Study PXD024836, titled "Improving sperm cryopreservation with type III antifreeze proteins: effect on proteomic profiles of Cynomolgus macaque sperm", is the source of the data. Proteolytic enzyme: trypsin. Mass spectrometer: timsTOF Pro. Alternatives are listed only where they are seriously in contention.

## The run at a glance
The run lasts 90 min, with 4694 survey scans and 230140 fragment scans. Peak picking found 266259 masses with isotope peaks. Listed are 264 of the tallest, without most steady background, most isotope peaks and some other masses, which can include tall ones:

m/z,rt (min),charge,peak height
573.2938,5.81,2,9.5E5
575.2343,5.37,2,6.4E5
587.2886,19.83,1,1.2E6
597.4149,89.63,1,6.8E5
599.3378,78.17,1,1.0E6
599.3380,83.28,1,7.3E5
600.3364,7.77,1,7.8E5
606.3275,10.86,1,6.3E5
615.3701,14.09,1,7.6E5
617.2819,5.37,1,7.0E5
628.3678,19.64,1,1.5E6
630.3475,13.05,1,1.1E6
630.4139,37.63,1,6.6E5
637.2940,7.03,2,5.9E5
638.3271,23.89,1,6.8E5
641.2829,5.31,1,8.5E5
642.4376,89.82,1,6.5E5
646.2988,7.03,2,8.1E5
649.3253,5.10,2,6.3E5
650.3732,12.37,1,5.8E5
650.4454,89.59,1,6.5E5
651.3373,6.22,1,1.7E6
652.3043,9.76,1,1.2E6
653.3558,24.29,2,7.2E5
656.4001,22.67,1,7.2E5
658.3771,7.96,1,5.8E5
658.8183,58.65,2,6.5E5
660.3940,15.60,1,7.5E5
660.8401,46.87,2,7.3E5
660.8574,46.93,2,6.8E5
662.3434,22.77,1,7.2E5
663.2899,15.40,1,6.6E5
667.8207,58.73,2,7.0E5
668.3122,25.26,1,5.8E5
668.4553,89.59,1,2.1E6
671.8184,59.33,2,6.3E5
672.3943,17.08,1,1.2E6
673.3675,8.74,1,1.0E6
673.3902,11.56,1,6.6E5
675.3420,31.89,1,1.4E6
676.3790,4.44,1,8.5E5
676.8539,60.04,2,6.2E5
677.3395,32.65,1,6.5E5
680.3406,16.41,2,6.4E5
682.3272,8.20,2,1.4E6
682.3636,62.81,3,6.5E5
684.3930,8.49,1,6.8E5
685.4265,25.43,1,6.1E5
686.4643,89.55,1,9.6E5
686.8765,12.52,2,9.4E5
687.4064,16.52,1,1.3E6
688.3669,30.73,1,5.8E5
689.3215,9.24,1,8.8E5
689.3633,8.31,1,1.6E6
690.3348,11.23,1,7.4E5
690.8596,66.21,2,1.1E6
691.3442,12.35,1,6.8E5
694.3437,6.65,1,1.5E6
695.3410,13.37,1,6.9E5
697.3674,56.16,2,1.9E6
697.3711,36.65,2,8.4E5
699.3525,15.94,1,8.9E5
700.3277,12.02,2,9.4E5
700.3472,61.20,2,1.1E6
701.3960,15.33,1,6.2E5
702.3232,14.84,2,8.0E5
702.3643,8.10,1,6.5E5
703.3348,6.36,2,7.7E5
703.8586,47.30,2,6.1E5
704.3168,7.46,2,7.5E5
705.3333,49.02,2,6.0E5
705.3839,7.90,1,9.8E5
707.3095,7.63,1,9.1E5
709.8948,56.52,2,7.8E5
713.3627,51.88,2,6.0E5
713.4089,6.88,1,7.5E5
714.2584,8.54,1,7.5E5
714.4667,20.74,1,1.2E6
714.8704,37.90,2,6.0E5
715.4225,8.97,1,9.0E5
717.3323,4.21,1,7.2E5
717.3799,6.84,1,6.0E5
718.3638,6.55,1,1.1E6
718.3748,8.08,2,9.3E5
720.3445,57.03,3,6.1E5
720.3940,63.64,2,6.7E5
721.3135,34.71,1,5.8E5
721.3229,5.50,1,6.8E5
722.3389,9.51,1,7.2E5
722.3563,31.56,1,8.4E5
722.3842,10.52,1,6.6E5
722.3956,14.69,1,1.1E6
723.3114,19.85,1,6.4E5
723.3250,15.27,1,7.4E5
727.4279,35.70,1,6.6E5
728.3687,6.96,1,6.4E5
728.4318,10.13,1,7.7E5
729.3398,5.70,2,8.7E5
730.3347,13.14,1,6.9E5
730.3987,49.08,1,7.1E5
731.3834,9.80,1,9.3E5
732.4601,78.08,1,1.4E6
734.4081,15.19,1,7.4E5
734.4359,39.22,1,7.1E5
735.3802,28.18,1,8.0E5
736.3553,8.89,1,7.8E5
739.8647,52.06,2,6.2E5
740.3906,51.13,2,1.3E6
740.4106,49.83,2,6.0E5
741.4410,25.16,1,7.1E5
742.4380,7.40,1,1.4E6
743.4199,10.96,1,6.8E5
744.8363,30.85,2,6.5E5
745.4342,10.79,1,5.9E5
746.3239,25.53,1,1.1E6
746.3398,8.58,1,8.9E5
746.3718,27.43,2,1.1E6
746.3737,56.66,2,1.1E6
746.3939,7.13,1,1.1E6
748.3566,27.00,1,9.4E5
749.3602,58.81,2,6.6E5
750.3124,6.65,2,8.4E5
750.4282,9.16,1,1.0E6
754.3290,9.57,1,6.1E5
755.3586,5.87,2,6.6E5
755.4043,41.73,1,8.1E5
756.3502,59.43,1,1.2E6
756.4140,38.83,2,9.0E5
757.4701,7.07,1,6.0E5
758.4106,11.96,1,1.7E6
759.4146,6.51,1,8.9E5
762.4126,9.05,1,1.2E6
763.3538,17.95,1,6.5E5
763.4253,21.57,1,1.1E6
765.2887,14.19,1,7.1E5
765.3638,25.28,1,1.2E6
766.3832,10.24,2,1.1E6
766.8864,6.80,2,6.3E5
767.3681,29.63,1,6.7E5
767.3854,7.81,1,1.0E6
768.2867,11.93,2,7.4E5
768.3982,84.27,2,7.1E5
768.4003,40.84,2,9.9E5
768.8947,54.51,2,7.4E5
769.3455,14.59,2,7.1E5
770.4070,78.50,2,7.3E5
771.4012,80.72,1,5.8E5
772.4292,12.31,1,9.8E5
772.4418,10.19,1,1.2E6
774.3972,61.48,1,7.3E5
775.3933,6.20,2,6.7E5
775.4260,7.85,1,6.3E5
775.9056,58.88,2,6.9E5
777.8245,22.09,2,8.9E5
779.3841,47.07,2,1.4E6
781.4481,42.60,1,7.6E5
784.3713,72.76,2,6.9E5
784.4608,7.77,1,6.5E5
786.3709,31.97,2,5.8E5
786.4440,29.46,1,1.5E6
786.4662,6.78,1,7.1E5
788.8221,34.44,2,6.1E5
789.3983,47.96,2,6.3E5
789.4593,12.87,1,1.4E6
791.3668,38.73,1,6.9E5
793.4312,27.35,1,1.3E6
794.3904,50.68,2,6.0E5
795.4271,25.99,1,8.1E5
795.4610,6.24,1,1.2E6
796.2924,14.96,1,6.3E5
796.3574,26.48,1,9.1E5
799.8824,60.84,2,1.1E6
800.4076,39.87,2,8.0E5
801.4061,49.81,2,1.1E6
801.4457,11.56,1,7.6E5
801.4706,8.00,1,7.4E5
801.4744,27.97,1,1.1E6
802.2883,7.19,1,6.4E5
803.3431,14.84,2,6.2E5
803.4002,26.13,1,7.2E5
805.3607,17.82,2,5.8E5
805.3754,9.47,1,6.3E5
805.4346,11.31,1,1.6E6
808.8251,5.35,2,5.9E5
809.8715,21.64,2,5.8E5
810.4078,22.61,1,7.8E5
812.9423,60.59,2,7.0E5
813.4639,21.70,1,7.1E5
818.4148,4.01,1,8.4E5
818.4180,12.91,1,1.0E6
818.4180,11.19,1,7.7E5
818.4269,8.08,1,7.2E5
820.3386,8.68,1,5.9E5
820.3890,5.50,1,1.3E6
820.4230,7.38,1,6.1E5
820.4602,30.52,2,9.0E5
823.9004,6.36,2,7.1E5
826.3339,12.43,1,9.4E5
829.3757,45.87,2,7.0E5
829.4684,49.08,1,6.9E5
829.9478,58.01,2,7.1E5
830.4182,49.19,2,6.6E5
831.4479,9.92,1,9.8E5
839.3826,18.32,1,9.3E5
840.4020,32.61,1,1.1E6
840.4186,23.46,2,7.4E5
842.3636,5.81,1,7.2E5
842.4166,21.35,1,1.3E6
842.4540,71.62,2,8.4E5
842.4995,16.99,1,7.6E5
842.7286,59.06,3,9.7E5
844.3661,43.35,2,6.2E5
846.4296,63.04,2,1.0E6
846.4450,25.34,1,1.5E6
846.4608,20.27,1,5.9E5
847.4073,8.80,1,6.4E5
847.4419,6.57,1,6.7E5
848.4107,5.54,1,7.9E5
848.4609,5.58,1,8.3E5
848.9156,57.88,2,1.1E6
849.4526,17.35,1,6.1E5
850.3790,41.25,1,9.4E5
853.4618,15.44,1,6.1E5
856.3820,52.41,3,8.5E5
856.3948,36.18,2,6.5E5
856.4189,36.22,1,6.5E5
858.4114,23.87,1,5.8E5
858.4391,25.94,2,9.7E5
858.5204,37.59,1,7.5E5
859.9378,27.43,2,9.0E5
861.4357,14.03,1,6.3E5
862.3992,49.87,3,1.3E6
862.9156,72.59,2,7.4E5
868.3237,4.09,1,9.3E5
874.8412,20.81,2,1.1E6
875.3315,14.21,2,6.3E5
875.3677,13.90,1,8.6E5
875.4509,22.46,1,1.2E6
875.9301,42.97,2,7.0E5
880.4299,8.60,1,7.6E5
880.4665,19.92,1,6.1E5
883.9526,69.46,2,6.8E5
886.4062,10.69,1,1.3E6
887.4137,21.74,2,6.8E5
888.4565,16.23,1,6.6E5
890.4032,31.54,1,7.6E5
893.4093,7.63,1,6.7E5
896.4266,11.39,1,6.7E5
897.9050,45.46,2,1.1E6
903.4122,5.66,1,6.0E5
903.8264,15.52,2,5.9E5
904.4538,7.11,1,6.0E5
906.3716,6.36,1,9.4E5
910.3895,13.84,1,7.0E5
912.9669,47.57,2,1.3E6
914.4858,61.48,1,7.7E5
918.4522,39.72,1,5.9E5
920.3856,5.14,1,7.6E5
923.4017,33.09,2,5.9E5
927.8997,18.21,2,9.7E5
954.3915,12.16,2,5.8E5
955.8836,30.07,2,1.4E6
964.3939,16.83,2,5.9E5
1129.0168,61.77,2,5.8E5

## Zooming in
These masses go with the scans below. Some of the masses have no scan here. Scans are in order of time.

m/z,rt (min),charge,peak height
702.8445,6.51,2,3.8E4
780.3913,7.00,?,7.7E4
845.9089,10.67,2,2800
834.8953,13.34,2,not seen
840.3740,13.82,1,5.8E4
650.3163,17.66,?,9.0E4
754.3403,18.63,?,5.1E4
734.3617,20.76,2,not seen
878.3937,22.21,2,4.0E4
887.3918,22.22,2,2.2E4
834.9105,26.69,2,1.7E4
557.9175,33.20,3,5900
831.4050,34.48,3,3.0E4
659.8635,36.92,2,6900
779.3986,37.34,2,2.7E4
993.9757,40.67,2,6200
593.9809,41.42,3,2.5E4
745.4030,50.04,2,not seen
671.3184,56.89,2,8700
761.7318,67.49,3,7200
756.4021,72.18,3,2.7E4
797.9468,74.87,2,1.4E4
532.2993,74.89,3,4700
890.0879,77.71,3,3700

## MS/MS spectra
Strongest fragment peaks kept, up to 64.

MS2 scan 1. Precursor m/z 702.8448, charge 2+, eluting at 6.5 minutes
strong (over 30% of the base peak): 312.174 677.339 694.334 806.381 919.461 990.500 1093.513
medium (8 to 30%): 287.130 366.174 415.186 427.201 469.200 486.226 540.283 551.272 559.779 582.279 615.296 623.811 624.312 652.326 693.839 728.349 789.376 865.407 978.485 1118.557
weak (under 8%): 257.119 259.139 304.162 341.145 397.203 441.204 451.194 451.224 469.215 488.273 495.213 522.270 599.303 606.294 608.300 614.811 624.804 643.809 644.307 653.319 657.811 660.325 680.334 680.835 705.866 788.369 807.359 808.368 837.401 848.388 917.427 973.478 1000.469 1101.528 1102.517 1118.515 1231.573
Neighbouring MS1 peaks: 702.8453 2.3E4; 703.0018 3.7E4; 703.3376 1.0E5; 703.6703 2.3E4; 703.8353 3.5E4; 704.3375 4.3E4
Identified fragments: 312.174 [y2], 427.201 [y3], 540.283 [y4], 677.339 [y5], 806.381 [y6], 919.461 [y7], 990.500 [y8], 1118.557 [y9], 559.779 [y9++], 623.811 [y10++], 652.326 [y11++], 287.130 [b3], 415.186 [b4], 486.226 [b5], 599.303 [b6], 728.349 [b7], 865.407 [b8], 978.485 [b9], 1093.513 [b10], 522.270 [y4-H2O], 788.369 [y6-H2O], 973.478 [y8-NH3], 1101.528 [y9-NH3], 551.272 [y9-NH3++], 614.811 [y10-H2O++], 615.296 [y10-NH3++], 643.809 [y11-NH3++], 469.200 [b5-NH3], 582.279 [b6-NH3], 848.388 [b8-NH3], 259.139 [a3], 693.839 [prec-H2O++], 694.334 [prec-NH3++], 257.119 [QQ internal], 366.174 [HLD internal], 451.224 [ALEH internal], 495.213 [EHLD internal], 624.312 [y10++ iso1], 644.307 [y11-NH3++ iso1], 789.376 [y6-H2O iso1]
Putative peptide: TGQQALEHLDHR [secure, 99%]

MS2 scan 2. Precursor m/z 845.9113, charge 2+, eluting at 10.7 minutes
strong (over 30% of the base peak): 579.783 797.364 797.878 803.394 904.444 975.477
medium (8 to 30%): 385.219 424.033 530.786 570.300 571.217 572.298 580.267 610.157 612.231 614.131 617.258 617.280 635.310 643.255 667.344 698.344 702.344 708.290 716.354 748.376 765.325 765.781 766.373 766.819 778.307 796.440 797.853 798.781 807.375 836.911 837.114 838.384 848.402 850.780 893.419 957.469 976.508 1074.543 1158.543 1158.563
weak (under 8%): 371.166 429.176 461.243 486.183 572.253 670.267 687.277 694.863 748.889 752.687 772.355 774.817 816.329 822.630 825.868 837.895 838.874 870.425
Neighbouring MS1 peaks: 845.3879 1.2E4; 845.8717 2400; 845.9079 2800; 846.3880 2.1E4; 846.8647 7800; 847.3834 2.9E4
Identified fragments: none
Putative peptide: no reliable match

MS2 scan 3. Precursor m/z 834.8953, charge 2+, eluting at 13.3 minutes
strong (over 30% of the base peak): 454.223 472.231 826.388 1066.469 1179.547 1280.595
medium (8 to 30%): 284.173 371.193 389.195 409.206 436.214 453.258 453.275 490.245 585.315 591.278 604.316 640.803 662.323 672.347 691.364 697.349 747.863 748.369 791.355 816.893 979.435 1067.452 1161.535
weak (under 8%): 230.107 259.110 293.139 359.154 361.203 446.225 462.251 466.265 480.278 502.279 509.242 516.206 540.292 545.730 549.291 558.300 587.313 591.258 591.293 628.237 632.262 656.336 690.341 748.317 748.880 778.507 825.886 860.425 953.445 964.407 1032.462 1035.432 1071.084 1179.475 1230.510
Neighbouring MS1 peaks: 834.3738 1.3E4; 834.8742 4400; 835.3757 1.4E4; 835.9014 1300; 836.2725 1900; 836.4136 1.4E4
Identified fragments: 284.173 [y2], 662.323 [y5], 791.355 [y6], 979.435 [y8], 1066.469 [y9], 1179.547 [y10], 1280.595 [y11], 640.803 [y11++], 697.349 [y12++], 747.863 [y13++], 389.195 [b4], 490.245 [b5], 1161.535 [y10-H2O], 371.193 [b4-H2O], 472.231 [b5-H2O], 585.315 [b6-H2O], 672.347 [b7-H2O], 860.425 [b9-H2O], 361.203 [a4], 462.251 [a5], 825.886 [prec-H2O++], 826.388 [prec-NH3++], 748.369 [y13++ iso1]
Putative peptide: SSTLTLSSTEYQSHK [secure, 99%]

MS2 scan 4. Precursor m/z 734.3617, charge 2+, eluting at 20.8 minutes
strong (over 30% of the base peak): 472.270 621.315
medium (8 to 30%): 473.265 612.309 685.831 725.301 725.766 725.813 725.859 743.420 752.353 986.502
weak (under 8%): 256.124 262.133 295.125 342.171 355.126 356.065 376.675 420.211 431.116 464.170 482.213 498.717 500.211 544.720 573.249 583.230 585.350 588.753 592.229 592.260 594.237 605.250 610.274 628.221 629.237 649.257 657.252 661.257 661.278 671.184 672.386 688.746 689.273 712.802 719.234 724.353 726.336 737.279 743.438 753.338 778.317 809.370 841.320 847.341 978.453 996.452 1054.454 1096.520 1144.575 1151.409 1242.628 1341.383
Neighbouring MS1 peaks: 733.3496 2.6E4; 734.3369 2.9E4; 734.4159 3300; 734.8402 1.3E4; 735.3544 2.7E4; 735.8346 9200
Identified fragments: 472.270 [y4], 585.350 [y5], 672.386 [y6], 743.420 [y7], 986.502 [y9], 1144.575 [y11], 621.315 [y12++], 685.831 [y13++], 482.213 [b5], 610.274 [b6], 725.301 [b7], 996.452 [b10], 612.309 [y12-H2O++], 592.260 [b6-H2O], 778.317 [b8-H2O], 978.453 [b10-H2O], 725.859 [prec-NH3++], 256.124 [PGT internal]
Putative peptide: PEPGTQDASIPVEK [secure, 99%]

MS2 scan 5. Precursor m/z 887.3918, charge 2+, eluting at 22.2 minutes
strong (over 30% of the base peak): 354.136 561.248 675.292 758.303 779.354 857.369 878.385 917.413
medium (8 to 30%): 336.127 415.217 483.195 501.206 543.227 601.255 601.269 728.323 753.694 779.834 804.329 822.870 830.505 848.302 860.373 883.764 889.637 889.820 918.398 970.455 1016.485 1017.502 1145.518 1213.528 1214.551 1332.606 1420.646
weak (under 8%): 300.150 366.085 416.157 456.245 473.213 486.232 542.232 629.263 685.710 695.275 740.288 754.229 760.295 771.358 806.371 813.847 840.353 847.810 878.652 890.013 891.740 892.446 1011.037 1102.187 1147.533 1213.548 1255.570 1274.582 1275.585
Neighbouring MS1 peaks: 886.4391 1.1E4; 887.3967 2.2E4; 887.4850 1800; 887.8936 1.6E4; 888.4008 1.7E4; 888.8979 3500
Identified fragments: 561.248 [y5], 675.292 [y6], 804.329 [y7], 917.413 [y8], 1016.485 [y9], 1145.518 [y10], 1420.646 [y12], 779.354 [y13++], 822.870 [y14++], 354.136 [b3], 501.206 [b4], 629.263 [b5], 758.303 [b6], 857.369 [b7], 970.455 [b8], 1213.548 [b10], 1255.570 [y11-H2O], 336.127 [b3-H2O], 483.195 [b4-H2O], 740.288 [b6-H2O], 840.353 [b7-NH3], 473.213 [a4], 601.269 [a5], 878.385 [prec-H2O++], 456.245 [VLEN internal], 542.232 [HFQE internal]
Putative peptide: ESHFQEVLENPDDSK [secure, 99%]

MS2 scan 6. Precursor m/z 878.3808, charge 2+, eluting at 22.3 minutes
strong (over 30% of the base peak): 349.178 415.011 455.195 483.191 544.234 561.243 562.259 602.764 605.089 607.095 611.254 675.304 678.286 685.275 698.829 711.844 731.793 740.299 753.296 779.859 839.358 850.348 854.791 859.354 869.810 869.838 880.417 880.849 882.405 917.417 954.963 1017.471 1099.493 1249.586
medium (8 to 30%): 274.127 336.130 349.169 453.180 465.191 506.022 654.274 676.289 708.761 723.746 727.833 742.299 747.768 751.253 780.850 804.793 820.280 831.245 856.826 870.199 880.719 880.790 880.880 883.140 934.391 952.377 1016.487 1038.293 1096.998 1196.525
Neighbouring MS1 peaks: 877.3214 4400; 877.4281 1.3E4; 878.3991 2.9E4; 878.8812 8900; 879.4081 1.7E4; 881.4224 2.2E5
Identified fragments: 349.169 [y3], 561.243 [y5], 675.304 [y6], 917.417 [y8], 1016.487 [y9], 336.130 [b3], 483.191 [b4], 611.254 [b5], 740.299 [b6], 839.358 [b7], 544.234 [y5-NH3], 465.191 [b4-H2O], 753.296 [b13-NH3++]
Putative peptide: (-18.01)-ESHFQEVLENPDDSK [outside chance, 35%]; else another sequence or form [favoured, 65%]

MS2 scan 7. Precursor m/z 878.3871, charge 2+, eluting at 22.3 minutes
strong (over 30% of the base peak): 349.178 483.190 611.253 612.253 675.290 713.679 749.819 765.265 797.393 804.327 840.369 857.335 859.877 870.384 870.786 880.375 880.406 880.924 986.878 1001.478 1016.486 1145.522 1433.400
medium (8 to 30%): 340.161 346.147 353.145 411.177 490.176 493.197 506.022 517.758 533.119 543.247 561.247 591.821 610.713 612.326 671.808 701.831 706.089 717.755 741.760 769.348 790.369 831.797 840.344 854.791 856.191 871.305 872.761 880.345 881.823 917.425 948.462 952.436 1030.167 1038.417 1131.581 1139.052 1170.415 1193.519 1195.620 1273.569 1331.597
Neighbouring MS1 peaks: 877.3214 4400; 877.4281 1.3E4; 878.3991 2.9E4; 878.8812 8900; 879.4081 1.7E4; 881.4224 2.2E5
Against scan 5, this peptide measures about 18.01 Da lighter. Shared peaks include scan 5's y5, y6, y7, y8, y9 and y10. Moved by the same mass: scan 5's b4 to 483.190, b5 to 611.253, b8 to 952.436.
Identified fragments: 349.178 [y3], 561.247 [y5], 675.290 [y6], 804.327 [y7], 917.425 [y8], 1016.486 [y9], 1145.522 [y10], 1273.569 [y11], 483.190 [b4], 611.253 [b5], 952.436 [b8], 543.247 [y5-H2O], 701.831 [y12-H2O++], 411.177 [b7-H2O++]
Putative peptide: (-18.01)-ESHFQEVLENPDDSK [uncertain, 50%]; else another sequence or form [uncertain, 50%]

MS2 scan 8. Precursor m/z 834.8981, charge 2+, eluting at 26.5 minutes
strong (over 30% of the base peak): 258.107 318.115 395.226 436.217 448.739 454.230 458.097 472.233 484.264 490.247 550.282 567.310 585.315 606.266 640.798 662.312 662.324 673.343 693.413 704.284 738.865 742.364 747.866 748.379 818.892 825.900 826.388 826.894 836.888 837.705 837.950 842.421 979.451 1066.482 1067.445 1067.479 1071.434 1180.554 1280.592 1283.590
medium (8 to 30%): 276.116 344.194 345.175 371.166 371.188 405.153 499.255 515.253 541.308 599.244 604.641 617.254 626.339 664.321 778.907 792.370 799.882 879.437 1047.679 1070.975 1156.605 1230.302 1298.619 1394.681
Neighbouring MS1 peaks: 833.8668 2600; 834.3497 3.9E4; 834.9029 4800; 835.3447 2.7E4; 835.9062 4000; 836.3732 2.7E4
Same precursor as scan 3, but 13 min later. Recurring here: scan 3's b5, y5, y8, y9, y11, y11++ and y13++.
Identified fragments: 499.255 [y4], 662.324 [y5], 979.451 [y8], 1066.482 [y9], 1280.592 [y11], 640.798 [y11++], 747.866 [y13++], 276.116 [b3], 490.247 [b5], 1298.619 [b12], 738.865 [y13-H2O++], 258.107 [b3-H2O], 371.188 [b4-H2O], 472.233 [b5-H2O], 585.315 [b6-H2O], 825.900 [prec-H2O++], 826.388 [prec-NH3++], 826.894 [prec-NH3++ iso1]
Putative peptide: SSTLTLSSTEYQSHK [secure, 99%]

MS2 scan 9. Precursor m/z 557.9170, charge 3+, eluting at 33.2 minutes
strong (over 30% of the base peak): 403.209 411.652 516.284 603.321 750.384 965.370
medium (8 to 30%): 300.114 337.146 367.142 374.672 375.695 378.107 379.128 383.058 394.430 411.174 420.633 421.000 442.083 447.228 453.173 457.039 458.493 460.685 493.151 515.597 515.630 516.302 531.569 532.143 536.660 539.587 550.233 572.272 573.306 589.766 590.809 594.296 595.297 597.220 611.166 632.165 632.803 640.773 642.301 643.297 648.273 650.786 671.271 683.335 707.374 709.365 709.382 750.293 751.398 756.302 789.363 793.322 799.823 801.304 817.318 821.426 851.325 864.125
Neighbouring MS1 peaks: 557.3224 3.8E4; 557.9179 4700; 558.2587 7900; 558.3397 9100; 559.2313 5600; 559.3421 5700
Identified fragments: 403.209 [y3], 516.302 [y4], 603.321 [y5], 750.384 [y6], 375.695 [y6++], 821.426 [y7], 493.151 [b4], 750.293 [b6], 851.325 [b7], 453.173 [b8-NH3++], 642.301 [PDKETA internal]
Putative peptide: C(+39.99)HPDKETAFSIMPR [favoured, 65%]; else another sequence or form [outside chance, 35%]

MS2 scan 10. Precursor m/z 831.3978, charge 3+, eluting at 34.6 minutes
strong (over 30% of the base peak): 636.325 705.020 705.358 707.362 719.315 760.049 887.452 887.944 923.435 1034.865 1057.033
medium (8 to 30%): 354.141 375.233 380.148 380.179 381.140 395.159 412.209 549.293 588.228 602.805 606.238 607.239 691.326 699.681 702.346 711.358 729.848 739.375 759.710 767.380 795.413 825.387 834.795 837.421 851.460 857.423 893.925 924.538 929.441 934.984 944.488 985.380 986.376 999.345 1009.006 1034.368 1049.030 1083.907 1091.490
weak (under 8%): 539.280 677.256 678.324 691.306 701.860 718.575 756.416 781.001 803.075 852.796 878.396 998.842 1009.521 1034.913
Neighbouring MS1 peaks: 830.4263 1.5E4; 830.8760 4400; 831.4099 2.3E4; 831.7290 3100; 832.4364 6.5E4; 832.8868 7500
Identified fragments: 375.233 [y3], 549.293 [y5], 636.325 [y6], 707.362 [y7], 923.435 [y9], 602.805 [y12++], 701.860 [y14++], 887.452 [y18++], 1057.033 [y21++], 705.020 [y21+++], 380.148 [b3], 606.238 [b5], 719.315 [b6], 934.984 [y19-H2O++], 588.228 [b5-H2O], 691.326 [a6], 825.387 [prec-H2O+++], 705.358 [y21+++ iso1]
Putative peptide: TDYPEIGEGKPTPALSEASSSSIR [probable, 90%]

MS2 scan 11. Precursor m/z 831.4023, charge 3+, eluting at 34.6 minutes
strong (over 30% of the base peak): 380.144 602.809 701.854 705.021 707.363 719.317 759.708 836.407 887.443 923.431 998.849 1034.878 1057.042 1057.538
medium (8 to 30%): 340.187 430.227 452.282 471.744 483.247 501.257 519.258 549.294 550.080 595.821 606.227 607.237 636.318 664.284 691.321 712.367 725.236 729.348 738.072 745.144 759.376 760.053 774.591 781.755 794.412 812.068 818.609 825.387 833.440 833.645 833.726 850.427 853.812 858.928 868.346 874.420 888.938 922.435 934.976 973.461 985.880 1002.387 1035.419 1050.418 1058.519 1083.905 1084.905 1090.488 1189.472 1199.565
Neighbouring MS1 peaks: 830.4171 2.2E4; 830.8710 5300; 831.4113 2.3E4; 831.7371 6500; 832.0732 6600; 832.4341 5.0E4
Same precursor as scan 10 and at about the same time. Shared peaks include that scan's y6, y7, y9, y12++, y14++, y18++, y21++ and y21+++.
Identified fragments: 549.294 [y5], 636.318 [y6], 707.363 [y7], 836.407 [y8], 923.431 [y9], 602.809 [y12++], 701.854 [y14++], 794.412 [y16++], 858.928 [y17++], 887.443 [y18++], 1057.042 [y21++], 705.021 [y21+++], 759.376 [y22+++], 380.144 [b3], 606.227 [b5], 719.317 [b6], 1090.488 [b10], 850.427 [y17-NH3++], 934.976 [y19-H2O++], 691.321 [a6], 825.387 [prec-H2O+++], 1057.538 [y21++ iso1]
Putative peptide: TDYPEIGEGKPTPALSEASSSSIR [probable, 90%]

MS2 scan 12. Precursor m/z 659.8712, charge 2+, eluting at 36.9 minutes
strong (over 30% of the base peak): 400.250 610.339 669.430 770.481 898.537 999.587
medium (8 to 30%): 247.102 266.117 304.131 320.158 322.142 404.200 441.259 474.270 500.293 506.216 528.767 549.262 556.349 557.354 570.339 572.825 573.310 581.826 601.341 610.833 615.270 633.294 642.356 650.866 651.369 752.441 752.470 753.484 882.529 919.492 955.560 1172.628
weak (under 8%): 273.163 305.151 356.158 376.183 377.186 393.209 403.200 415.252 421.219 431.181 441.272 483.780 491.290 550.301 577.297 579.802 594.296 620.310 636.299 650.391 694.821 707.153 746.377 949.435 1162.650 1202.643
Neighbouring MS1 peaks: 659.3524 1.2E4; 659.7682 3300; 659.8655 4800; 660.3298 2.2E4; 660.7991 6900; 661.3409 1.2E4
Identified fragments: 400.250 [y4], 556.349 [y5], 669.430 [y6], 770.481 [y7], 898.537 [y8], 999.587 [y9], 500.293 [y9++], 1162.650 [y10], 581.826 [y10++], 610.339 [y11++], 320.158 [b3], 549.262 [b5], 919.492 [b8], 1172.628 [b11], 752.470 [y7-H2O], 441.259 [y8-NH3++], 491.290 [y9-H2O++], 572.825 [y10-H2O++], 573.310 [y10-NH3++], 1202.643 [y11-NH3], 601.341 [y11-H2O++], 403.200 [b4-H2O], 746.377 [b7-NH3], 528.767 [b10-NH3++], 650.866 [prec-H2O++], 651.369 [prec-H2O++ iso1]
Putative peptide: VGYTQTLRPGVK [secure, 99%]

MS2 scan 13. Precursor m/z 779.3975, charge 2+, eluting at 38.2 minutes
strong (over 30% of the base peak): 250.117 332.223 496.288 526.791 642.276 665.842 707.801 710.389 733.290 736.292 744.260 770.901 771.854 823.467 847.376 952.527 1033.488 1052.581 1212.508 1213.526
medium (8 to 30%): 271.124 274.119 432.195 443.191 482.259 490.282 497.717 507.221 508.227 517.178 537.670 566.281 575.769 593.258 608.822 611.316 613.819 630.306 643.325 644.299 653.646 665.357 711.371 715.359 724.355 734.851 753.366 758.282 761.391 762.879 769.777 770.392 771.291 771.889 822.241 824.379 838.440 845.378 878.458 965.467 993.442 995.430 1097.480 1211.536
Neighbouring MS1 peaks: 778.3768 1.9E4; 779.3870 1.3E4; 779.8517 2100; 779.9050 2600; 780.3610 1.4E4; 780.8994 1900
Identified fragments: 496.288 [y4], 611.316 [y5], 710.389 [y6], 823.467 [y7], 1052.581 [y9], 526.791 [y9++], 665.357 [y11++], 770.392 [prec-H2O++], 770.901 [prec-NH3++]
Putative peptide: EVNYTQLVDLHAR [favoured, 65%]; else another sequence or form [outside chance, 35%]

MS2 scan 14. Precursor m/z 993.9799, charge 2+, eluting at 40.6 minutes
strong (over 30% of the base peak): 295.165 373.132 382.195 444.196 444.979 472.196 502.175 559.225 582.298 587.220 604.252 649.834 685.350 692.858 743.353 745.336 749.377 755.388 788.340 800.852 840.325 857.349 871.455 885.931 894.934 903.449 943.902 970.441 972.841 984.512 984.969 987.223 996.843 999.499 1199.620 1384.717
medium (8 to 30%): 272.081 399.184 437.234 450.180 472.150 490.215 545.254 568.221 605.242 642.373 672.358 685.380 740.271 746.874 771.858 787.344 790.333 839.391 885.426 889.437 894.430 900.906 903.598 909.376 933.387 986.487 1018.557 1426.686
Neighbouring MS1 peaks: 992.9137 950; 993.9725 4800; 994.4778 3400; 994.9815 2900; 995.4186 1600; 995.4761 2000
Identified fragments: 295.165 [y2], 382.195 [y3], 545.254 [y4], 743.353 [y6], 871.455 [y7], 999.499 [y8], 1199.620 [y10], 749.377 [y13++], 490.215 [b5], 604.252 [b6], 788.340 [b8], 903.449 [b17++], 272.081 [b3-H2O], 373.132 [b4-H2O], 472.196 [b5-H2O], 587.220 [b6-NH3], 857.349 [b9-H2O], 970.441 [b10-H2O], 894.430 [b17-H2O++], 894.934 [b17-NH3++], 984.969 [prec-H2O++]
Putative peptide: SDSTVNPSSIQKPTYSLY [secure, 99%]

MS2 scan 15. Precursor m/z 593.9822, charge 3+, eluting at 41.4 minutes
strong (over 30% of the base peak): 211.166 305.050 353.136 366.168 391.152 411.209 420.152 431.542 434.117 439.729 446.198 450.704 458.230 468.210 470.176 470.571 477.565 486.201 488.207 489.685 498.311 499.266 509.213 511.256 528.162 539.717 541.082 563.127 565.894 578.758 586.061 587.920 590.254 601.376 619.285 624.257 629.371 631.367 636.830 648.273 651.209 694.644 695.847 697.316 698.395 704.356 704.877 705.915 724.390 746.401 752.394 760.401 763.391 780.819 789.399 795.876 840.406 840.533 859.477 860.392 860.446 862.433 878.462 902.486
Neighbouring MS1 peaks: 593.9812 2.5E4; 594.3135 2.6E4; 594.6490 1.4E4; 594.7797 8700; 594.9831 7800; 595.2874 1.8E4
Identified fragments: 724.390 [y6], 878.462 [y8], 439.729 [y8++], 629.371 [b5], 789.399 [b6], 902.486 [b7], 636.830 [b11++], 763.391 [y7-H2O], 860.446 [y8-H2O], 499.266 [b4-NH3], 601.376 [a5]
Putative peptide: YVRPIC(+57.02)LPGTDYVVK [probable, 90%]

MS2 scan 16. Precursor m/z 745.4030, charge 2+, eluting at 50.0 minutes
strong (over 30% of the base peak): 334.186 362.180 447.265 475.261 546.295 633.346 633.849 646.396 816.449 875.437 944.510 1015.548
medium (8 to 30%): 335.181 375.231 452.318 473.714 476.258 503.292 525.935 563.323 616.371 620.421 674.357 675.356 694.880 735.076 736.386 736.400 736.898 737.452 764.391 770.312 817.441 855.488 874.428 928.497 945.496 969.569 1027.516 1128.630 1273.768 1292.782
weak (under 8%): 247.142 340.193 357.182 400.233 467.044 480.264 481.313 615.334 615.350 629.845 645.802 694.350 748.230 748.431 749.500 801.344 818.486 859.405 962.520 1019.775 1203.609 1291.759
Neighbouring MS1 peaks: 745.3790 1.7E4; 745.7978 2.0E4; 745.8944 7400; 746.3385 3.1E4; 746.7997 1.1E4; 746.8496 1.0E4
Identified fragments: 375.231 [y3], 503.292 [y4], 616.371 [y5], 816.449 [y7], 944.510 [y8], 1015.548 [y9], 1128.630 [y10], 633.346 [y11++], 362.180 [b3], 475.261 [b4], 546.295 [b5], 674.357 [b6], 874.428 [b8], 334.186 [a3], 447.265 [a4], 736.400 [prec-H2O++], 736.898 [prec-NH3++], 633.849 [y11++ iso1]
Putative peptide: (-18.01)-ELHLAQAEIQSLR [favoured, 70%]; else another sequence or form [outside chance, 30%]

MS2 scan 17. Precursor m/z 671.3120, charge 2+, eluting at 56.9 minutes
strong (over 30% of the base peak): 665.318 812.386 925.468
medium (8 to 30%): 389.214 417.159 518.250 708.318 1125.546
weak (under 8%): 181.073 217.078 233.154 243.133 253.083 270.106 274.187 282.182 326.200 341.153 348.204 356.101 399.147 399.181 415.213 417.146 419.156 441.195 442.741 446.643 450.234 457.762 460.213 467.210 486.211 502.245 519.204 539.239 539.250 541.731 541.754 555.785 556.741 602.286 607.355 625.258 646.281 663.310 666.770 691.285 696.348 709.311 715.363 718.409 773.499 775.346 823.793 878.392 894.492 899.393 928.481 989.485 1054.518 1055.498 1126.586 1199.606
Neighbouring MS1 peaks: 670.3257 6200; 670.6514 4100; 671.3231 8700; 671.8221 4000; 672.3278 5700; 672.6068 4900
Identified fragments: 274.187 [y2], 389.214 [y3], 518.250 [y4], 665.318 [y5], 812.386 [y6], 925.468 [y7], 1054.518 [y8], 1125.546 [y9], 217.078 [b2], 417.159 [b4], 270.106 [b3-H2O], 399.147 [b4-H2O], 243.133 [EL internal], 415.213 [TAEL internal]
Putative peptide: DTAELFFEDVR [secure, 99%]

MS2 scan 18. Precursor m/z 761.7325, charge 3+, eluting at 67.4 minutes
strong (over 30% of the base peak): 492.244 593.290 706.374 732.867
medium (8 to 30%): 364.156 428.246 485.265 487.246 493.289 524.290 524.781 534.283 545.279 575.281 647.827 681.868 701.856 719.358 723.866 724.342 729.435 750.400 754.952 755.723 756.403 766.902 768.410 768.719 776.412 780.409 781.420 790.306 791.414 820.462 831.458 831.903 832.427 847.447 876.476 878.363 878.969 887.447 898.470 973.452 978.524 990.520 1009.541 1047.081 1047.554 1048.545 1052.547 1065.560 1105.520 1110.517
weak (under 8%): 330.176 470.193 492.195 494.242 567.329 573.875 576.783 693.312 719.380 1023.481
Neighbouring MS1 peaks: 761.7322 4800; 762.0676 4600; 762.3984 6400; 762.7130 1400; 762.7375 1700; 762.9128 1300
Identified fragments: 492.244 [y4], 593.290 [y5], 706.374 [y6], 876.476 [y8], 990.520 [y9], 831.458 [b8], 978.524 [b9], 1065.560 [b10], 732.867 [b14++], 428.246 [y4-CH4SO], 575.281 [y5-H2O], 487.246 [y9-NH3++], 887.447 [y16-H2O++], 1047.554 [b10-H2O], 723.866 [b14-H2O++], 780.409 [b15-H2O++], 755.723 [prec-H2O+++], 364.156 [HPE internal]
Putative peptide: GIALHPELFSIDNGLLTPTM(+15.99)K [probable, 90%]

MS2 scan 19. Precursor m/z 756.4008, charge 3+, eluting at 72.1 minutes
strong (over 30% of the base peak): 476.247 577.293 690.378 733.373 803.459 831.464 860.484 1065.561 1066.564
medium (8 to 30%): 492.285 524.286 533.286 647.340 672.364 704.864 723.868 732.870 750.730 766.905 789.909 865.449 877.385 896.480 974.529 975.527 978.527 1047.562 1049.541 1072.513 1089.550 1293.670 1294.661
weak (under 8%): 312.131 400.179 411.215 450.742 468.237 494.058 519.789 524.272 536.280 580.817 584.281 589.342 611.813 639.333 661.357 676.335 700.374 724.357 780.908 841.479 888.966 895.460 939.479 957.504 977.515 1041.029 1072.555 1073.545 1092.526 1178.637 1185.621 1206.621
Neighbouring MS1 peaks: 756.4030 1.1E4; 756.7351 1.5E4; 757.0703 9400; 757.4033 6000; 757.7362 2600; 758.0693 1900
Relative to scan 18, this peptide measures about 16.00 Da lighter. The peaks in common include that scan's b8, b9, b10 and b14++. Shifted by that mass: that scan's y4 to 476.247, y5 to 577.293, y6 to 690.378, y8 to 860.484, y9 to 974.529.
Identified fragments: 476.247 [y4], 577.293 [y5], 690.378 [y6], 803.459 [y7], 860.484 [y8], 974.529 [y9], 1089.550 [y10], 492.285 [b5], 589.342 [b6], 831.464 [b8], 978.527 [b9], 1065.561 [b10], 533.286 [b10++], 1178.637 [b11], 1293.670 [b12], 647.340 [b12++], 732.870 [b14++], 896.480 [b17++], 672.364 [y6-H2O], 957.504 [y9-NH3], 1072.513 [y10-NH3], 536.280 [y10-H2O++], 1185.621 [y11-NH3], 766.905 [y14-NH3++], 700.374 [b7-H2O], 1047.562 [b10-H2O], 524.286 [b10-H2O++], 580.817 [b11-H2O++], 723.868 [b14-H2O++], 724.357 [b14-NH3++], 780.908 [b15-NH3++], 750.730 [prec-NH3+++], 400.179 [IDNG internal], 733.373 [b14++ iso1], 1066.564 [b10 iso1]
Putative peptide: GIALHPELFSIDNGLLTPTMK [secure, 99%]

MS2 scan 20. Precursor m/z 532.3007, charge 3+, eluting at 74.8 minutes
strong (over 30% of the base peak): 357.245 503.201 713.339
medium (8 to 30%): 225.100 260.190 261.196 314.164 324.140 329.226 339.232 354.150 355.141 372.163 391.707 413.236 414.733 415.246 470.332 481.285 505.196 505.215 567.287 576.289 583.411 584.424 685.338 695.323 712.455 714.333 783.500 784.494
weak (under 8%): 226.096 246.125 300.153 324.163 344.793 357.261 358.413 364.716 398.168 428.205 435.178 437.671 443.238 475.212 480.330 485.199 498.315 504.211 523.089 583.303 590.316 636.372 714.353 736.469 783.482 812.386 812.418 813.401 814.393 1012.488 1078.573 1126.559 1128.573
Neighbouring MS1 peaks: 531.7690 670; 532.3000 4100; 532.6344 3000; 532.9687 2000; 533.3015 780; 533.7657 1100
Identified fragments: 357.245 [y3], 470.332 [y4], 583.411 [y5], 713.339 [b6], 1012.488 [b9], 695.323 [b6-H2O], 300.153 [EVA internal], 413.236 [EVAL internal]
Putative peptide: NELELNEVALLPLK [probable, 90%]

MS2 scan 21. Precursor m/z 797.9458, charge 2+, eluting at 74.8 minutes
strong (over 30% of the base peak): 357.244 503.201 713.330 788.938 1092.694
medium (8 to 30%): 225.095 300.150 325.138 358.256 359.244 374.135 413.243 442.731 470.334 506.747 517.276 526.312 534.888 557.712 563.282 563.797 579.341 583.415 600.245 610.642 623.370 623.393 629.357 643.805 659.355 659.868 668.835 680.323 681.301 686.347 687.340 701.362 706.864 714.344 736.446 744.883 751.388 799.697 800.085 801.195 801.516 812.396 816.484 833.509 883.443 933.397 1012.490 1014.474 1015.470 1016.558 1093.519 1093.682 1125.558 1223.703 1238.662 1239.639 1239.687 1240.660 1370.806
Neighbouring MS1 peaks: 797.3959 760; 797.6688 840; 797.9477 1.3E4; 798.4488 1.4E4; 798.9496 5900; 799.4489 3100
The same neutral mass as scan 20, in a different charge state and at about the same time. The peaks in common include that scan's b9, y3, y4 and y5.
Identified fragments: 357.244 [y3], 470.334 [y4], 583.415 [y5], 1012.490 [b9], 1125.558 [b10], 1238.662 [b11], 788.938 [prec-H2O++]
Putative peptide: NELELNEVALLPLK [uncertain, 60%]; else another sequence or form [uncertain, 40%]

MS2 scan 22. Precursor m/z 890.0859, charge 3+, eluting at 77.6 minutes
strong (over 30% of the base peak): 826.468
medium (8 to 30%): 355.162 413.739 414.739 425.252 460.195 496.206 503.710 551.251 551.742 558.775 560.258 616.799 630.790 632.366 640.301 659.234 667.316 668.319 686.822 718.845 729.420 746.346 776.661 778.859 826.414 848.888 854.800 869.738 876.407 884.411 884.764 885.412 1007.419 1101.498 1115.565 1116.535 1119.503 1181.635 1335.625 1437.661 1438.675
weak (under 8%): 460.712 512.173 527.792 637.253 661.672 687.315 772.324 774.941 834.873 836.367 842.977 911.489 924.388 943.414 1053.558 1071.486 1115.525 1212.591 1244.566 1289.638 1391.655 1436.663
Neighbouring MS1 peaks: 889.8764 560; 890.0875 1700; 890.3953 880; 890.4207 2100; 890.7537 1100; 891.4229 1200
Identified fragments: 632.366 [y6], 729.420 [y7], 826.468 [y8], 413.739 [y8++], 1115.565 [y10], 1335.625 [y12], 668.319 [y12++], 1436.663 [y13], 718.845 [y13++], 659.234 [b6], 772.324 [b7], 460.195 [b8++], 503.710 [b9++], 1119.503 [b10], 560.258 [b10++], 616.799 [b11++], 667.316 [b12++], 630.790 [y11-H2O++], 1101.498 [b10-H2O], 551.251 [b10-H2O++], 686.822 [b13-H2O++], 884.411 [prec-NH3+++], 1437.661 [y13 iso1], 1438.675 [y13 iso2]
Putative peptide: HGGEDYIFSLLTGYC(+57.02)EPPTGVSLR [probable, 90%]

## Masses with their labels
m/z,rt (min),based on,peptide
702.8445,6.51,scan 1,TGQQALEHLDHR
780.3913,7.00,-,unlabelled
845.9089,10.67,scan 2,unlabelled
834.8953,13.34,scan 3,SSTLTLSSTEYQSHK
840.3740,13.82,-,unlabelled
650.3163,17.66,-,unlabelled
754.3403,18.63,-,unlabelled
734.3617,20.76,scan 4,PEPGTQDASIPVEK
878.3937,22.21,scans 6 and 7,(-18.01)-ESHFQEVLENPDDSK (uncertain)
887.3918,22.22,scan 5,ESHFQEVLENPDDSK
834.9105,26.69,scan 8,SSTLTLSSTEYQSHK
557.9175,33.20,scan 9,C(+39.99)HPDKETAFSIMPR (uncertain)
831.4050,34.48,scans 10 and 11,TDYPEIGEGKPTPALSEASSSSIR
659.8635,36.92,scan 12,VGYTQTLRPGVK
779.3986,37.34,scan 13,EVNYTQLVDLHAR (uncertain)
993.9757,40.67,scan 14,SDSTVNPSSIQKPTYSLY
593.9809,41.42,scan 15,YVRPIC(+57.02)LPGTDYVVK
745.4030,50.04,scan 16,(-18.01)-ELHLAQAEIQSLR (uncertain)
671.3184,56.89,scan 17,DTAELFFEDVR
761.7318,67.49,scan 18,GIALHPELFSIDNGLLTPTM(+15.99)K
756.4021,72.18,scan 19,GIALHPELFSIDNGLLTPTMK
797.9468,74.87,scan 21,NELELNEVALLPLK (uncertain)
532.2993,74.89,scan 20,NELELNEVALLPLK
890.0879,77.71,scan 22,HGGEDYIFSLLTGYC(+57.02)EPPTGVSLR